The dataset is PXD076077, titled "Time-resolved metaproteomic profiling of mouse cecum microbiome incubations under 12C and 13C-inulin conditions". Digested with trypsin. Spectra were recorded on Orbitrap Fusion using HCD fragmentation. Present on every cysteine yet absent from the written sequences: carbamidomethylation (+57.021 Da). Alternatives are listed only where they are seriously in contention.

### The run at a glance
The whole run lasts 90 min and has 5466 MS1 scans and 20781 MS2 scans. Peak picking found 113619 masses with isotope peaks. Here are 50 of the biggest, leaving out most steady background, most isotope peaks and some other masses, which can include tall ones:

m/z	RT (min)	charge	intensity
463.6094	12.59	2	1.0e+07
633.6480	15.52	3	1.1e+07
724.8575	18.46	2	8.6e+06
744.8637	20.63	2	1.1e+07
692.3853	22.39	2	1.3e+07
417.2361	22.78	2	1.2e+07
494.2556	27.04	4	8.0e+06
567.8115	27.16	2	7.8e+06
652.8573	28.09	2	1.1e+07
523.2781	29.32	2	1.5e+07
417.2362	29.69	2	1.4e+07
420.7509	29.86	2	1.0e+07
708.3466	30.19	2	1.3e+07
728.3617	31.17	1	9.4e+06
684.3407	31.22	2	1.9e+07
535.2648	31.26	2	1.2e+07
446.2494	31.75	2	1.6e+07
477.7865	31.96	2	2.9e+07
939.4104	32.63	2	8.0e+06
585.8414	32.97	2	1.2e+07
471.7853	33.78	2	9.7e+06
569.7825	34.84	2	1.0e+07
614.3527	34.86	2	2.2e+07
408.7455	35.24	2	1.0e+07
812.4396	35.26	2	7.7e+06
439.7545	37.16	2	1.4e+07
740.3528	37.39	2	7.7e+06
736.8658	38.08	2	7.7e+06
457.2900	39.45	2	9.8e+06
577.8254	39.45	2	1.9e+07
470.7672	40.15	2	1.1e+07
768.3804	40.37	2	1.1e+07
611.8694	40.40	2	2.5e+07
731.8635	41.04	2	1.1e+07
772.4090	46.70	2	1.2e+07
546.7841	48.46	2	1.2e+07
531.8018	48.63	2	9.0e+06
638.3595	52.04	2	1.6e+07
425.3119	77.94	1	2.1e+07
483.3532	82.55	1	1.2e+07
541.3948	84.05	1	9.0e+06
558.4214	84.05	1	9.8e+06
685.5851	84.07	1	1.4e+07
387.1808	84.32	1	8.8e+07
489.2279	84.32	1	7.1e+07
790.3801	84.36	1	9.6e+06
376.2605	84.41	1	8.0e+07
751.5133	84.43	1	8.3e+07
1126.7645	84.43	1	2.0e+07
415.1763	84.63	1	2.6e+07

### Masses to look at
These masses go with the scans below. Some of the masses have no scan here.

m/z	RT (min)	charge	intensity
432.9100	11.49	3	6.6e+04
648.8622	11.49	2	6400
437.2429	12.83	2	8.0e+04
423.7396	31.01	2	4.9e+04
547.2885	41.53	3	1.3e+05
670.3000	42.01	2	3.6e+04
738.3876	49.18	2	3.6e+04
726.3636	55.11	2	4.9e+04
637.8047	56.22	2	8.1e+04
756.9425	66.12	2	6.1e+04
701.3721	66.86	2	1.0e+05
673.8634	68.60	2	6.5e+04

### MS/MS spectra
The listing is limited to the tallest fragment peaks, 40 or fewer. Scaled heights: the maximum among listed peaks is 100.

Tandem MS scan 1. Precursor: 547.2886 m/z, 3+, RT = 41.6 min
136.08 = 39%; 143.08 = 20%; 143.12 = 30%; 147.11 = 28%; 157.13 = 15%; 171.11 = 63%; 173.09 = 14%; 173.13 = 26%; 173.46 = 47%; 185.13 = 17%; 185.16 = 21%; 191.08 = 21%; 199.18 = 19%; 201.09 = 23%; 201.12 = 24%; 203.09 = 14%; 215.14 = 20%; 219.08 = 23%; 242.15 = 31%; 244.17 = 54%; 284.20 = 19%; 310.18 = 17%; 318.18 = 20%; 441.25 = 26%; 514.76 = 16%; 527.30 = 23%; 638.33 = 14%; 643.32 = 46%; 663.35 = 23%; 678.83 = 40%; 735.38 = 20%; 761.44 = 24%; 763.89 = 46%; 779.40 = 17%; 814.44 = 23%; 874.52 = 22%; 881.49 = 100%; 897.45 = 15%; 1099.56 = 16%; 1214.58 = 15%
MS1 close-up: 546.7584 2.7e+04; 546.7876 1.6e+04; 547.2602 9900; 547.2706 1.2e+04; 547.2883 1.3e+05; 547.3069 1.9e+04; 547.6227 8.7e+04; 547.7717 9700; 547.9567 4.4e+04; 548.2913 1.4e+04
Ions assigned: {"y1 +K": 147.11, "y2 +P": 244.17, "y4 +PW": 527.30, "y7 +PEK": 881.49, "y7^2": 441.25, "y9 +SM": 1099.56, "y10 +D": 1214.58, "y11^2 +A": 643.32, "y12^2 +A": 678.83, "y13^2 +L": 735.38, "y14^2 +G": 763.89, "b2 +IG": 171.11, "b3 +L": 284.20, "a2": 143.12, "internal AA": 143.08, "internal LA-CO": 157.13, "internal LA": 185.13, "internal SM-CO": 191.08, "internal SM": 219.08, "internal GLA": 242.15, "internal PEKPW": 638.33}
Candidate peptides:
  IGLAADSMPEKPWPK - 0.99

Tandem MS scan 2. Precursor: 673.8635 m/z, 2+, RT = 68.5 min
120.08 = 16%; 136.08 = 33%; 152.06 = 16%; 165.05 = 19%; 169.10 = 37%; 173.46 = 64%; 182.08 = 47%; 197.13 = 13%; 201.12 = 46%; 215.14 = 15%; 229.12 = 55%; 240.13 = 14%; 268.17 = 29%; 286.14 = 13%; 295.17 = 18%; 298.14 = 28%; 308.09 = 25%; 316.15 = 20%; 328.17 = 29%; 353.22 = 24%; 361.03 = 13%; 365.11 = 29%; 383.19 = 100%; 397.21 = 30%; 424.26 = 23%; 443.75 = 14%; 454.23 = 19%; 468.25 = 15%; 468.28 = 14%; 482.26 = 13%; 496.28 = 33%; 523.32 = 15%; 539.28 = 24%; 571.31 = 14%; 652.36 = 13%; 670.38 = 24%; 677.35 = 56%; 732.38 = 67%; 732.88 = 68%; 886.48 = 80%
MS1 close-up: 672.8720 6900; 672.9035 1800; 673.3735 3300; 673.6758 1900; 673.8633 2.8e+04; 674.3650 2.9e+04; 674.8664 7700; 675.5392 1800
Ions assigned: {"y1 +Y": 182.08, "y2 +L": 295.17, "y6": 677.35, "b2 +VE": 229.12, "b3 +S": 316.15, "b7": 670.38, "b3-H2O": 298.14, "b4-H2O": 397.21, "b7-H2O": 652.36, "a2": 201.12, "internal AAP": 240.13, "internal PAV": 268.17, "internal AVD": 286.14, "internal IAAP": 353.22, "internal PAVD": 383.19, "internal PAVDL": 496.28, "immonium Y": 136.08}
Candidate peptides:
  VESVIAAPAVDLY - 0.90

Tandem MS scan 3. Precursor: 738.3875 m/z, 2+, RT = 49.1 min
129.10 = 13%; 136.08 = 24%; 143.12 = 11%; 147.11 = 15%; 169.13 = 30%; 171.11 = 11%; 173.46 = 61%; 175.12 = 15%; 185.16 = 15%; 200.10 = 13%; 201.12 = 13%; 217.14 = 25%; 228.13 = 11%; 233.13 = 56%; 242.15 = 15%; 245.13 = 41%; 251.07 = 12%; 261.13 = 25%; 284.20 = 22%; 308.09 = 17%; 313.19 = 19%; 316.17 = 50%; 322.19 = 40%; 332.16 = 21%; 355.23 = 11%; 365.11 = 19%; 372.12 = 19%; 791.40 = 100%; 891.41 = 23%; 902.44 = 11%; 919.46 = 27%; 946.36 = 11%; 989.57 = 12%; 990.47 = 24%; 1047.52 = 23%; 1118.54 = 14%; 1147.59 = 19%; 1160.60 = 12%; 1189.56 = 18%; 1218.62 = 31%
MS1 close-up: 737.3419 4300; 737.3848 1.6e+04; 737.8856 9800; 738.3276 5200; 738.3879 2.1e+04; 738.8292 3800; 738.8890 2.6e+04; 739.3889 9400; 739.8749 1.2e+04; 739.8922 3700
Ions assigned: {"y1 +R": 175.12, "y2 +F": 322.19, "y7": 791.40, "y8 +Q": 919.46, "y9 +Q": 1047.52, "y10 +L": 1160.60, "b2 +LM": 245.13, "b3 +A": 316.17, "y8-NH3": 902.44, "a2": 217.14, "internal ALQ": 313.19}
Candidate peptides:
  LMALQQPVASDFR - 0.90
  LMALQNPVATDFR - 0.10

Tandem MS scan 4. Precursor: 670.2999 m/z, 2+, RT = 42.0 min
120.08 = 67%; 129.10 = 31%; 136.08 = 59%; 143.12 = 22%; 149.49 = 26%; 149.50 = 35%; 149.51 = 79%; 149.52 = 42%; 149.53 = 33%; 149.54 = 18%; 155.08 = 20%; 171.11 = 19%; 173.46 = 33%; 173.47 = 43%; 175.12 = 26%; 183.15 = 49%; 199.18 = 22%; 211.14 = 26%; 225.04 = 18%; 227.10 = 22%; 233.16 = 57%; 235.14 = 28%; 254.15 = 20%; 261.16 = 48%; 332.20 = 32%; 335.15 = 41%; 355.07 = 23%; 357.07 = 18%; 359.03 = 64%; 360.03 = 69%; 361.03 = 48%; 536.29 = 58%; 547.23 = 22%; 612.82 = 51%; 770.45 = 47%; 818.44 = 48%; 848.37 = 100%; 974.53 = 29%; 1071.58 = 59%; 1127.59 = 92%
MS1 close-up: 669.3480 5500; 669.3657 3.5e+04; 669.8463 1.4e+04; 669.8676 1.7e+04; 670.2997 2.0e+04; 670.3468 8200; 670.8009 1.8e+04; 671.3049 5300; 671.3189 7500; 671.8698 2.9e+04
Ions assigned: {"y1 +R": 175.12, "y2 +C": 335.15, "y4 +PD": 547.23, "y7 +PGF": 848.37, "b2 +FL": 261.16, "b3 +A": 332.20, "a2": 233.16, "immonium F": 120.08}
Candidate peptides:
  FLACPGFPDCR - 0.99

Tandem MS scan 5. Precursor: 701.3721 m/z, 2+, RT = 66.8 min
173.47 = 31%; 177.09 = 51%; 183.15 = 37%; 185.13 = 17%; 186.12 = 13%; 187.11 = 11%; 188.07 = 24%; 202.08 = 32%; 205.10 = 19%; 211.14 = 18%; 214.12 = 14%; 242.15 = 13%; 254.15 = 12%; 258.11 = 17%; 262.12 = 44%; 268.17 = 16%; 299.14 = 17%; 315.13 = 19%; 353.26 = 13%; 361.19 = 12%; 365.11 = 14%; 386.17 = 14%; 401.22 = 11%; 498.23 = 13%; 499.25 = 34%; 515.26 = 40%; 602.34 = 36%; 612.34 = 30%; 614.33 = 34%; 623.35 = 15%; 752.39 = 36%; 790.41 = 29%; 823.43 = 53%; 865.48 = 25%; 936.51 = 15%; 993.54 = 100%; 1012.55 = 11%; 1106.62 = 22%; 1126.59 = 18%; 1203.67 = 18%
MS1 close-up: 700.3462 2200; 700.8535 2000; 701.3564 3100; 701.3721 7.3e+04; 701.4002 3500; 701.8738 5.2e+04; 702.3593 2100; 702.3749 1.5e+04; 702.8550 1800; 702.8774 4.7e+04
Ions assigned: {"y2 +SA": 177.09, "y8": 790.41, "b2 +IA": 185.13, "b3 +G": 242.15, "b5 +EQ": 499.25, "b6 +L": 612.34, "b9 +PGV": 865.48, "b10 +F": 1012.55, "b11 +N": 1126.59, "internal PGV": 254.15, "internal AGE": 258.11, "internal LPG": 268.17, "internal GEQ": 315.13, "internal VFN": 361.19, "internal AGEQ": 386.17, "internal PGVF": 401.22, "internal PGVFN": 515.26, "internal PGVFNV": 614.33}
Candidate peptides:
  IAGEQLPGVFNVSA - 0.99

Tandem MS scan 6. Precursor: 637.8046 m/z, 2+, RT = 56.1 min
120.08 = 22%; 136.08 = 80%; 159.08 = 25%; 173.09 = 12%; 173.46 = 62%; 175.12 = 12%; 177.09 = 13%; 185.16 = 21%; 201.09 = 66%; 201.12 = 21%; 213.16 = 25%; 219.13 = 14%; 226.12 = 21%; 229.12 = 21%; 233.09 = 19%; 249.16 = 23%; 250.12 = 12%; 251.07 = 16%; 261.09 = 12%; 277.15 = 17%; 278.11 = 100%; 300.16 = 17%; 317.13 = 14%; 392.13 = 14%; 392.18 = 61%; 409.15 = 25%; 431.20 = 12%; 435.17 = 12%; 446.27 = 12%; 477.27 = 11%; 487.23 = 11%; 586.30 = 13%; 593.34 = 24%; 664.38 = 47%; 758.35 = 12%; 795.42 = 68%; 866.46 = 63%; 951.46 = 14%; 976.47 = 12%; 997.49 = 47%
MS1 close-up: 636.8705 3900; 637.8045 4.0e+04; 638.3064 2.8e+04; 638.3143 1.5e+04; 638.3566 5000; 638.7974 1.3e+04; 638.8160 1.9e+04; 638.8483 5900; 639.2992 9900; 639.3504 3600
Ions assigned: {"y1 +R": 175.12, "y4 +TGI": 446.27, "y5 +F": 593.34, "y6 +A": 664.38, "y7 +M": 795.42, "y8 +A": 866.46, "y9 +M": 997.49, "b2 +YN": 278.11, "b3 +M": 409.15, "b2-NH3": 261.09, "b3-NH3": 392.13, "a2": 250.12, "internal TG": 159.08, "internal NMA": 317.13, "immonium F": 120.08, "immonium Y": 136.08}
Candidate peptides:
  YNMAMAFTGIR - 0.99

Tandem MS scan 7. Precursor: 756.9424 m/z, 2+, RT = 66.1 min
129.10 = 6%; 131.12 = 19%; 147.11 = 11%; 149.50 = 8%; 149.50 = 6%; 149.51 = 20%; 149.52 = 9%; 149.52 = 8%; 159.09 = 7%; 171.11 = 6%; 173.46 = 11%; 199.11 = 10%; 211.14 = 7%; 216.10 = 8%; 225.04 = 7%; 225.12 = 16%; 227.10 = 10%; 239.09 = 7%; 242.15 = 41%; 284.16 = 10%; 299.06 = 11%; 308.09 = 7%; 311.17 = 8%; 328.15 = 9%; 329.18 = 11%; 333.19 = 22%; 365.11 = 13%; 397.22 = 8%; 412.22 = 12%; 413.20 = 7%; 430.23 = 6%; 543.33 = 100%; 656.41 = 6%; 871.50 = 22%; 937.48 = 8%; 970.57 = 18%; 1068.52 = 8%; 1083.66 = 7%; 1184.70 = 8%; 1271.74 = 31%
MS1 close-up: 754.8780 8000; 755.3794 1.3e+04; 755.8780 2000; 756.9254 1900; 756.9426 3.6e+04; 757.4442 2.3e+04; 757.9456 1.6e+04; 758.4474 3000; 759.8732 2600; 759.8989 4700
Ions assigned: {"y1 +K": 147.11, "y2 +W": 333.19, "y4 +PL": 543.33, "y5 +I": 656.41, "y7 +NT": 871.50, "y9 +IV": 1083.66, "y10 +T": 1184.70, "y11 +S": 1271.74, "b2 +IQ": 242.15, "b3 +S": 329.18, "b4 +T": 430.23, "y1-H2O": 129.10, "b2-NH3": 225.12, "b3-H2O": 311.17, "b4-H2O": 412.22, "b4-NH3": 413.20, "internal IP": 211.14, "internal QS": 216.10, "internal PLW": 397.22, "immonium W": 159.09}
Candidate peptides:
  IQSTIVNTIPLWK - 0.95

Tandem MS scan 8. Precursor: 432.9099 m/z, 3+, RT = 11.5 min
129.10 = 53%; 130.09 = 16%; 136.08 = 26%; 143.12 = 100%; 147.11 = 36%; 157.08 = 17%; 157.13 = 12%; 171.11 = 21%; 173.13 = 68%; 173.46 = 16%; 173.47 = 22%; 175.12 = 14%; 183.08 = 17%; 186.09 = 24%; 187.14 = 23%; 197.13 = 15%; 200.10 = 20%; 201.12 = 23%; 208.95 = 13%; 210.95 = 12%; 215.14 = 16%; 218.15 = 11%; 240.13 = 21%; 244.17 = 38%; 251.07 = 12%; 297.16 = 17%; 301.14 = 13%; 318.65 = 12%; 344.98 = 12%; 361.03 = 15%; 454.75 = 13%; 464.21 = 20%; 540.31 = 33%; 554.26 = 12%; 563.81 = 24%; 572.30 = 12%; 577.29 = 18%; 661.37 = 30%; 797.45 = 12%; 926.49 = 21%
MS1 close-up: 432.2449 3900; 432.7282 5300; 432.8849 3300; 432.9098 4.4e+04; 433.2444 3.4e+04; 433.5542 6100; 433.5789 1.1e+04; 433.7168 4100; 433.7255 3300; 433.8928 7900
Ions assigned: {"y1 +K": 147.11, "y2 +P": 244.17, "y5 +PAQ": 540.31, "y7 +EK": 797.45, "y8 +E": 926.49, "y10^2 +SI": 563.81, "b2 +AV": 171.11, "y1-H2O": 129.10, "y1-NH3": 130.09, "b3-H2O": 240.13, "a2": 143.12, "internal PAQ": 297.16}
Candidate peptides:
  AVSIEEKPAQPK - 0.99

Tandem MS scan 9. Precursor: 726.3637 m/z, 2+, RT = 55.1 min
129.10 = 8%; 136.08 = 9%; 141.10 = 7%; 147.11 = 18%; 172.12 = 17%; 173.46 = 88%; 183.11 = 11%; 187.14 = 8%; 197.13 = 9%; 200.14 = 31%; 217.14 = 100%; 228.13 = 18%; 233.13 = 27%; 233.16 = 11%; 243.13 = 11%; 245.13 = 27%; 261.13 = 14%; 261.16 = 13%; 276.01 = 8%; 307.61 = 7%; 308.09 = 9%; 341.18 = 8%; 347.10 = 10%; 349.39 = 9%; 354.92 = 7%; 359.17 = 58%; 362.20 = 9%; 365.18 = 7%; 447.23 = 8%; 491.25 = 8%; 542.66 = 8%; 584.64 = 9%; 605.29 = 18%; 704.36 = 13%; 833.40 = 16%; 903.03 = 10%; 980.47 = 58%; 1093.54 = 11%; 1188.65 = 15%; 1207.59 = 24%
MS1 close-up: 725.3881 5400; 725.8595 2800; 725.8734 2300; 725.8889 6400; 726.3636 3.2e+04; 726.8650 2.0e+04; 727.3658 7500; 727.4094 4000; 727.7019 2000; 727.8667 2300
Ions assigned: {"y1 +K": 147.11, "y2 +N": 261.16, "y3 +T": 362.20, "y4 +E": 491.25, "y5 +N": 605.29, "y7 +EV": 833.40, "y8 +F": 980.47, "y9 +I": 1093.54, "y10 +N": 1207.59, "b2 +MI": 245.13, "b3 +N": 359.17, "y1-H2O": 129.10, "a2": 217.14, "internal IN-CO": 200.14, "internal IN": 228.13}
Candidate peptides:
  MINIFEVNETNK - 0.99

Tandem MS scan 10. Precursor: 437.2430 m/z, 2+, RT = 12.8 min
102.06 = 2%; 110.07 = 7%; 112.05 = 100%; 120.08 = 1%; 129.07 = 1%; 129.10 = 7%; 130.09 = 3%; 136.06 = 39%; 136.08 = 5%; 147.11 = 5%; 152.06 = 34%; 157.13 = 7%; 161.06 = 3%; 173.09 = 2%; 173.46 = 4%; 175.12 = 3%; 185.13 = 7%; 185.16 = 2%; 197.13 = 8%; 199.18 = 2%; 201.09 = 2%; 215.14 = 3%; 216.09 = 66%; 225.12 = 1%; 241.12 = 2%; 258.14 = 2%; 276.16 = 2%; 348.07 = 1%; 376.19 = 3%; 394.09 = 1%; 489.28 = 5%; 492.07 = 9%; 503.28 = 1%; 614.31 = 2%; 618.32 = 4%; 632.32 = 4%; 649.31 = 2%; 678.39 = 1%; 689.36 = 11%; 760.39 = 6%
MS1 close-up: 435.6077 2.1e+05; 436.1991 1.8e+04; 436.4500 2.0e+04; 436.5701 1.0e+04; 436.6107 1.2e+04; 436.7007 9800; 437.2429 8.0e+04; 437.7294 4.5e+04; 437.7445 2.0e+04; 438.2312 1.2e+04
Ions assigned: {"y1 +R": 175.12, "y3 +SN": 376.19, "y4 +L": 489.28, "y5 +E": 618.32, "y6 +A": 689.36, "y7 +A": 760.39, "b2 +LA": 185.13, "a2": 157.13, "immonium E": 102.06}
Candidate peptides:
  LAAELSNR - 0.90

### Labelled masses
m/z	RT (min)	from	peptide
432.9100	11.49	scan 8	AVSIEEKPAQPK
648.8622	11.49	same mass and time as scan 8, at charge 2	AVSIEEKPAQPK
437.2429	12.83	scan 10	LAAELSNR
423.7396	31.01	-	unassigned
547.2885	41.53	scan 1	IGLAADSMPEKPWPK
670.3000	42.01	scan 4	FLACPGFPDCR
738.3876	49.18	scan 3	LMALQQPVASDFR
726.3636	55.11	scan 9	MINIFEVNETNK
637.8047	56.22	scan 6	YNMAMAFTGIR
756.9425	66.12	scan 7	IQSTIVNTIPLWK
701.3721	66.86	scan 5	IAGEQLPGVFNVSA
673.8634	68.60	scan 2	VESVIAAPAVDLY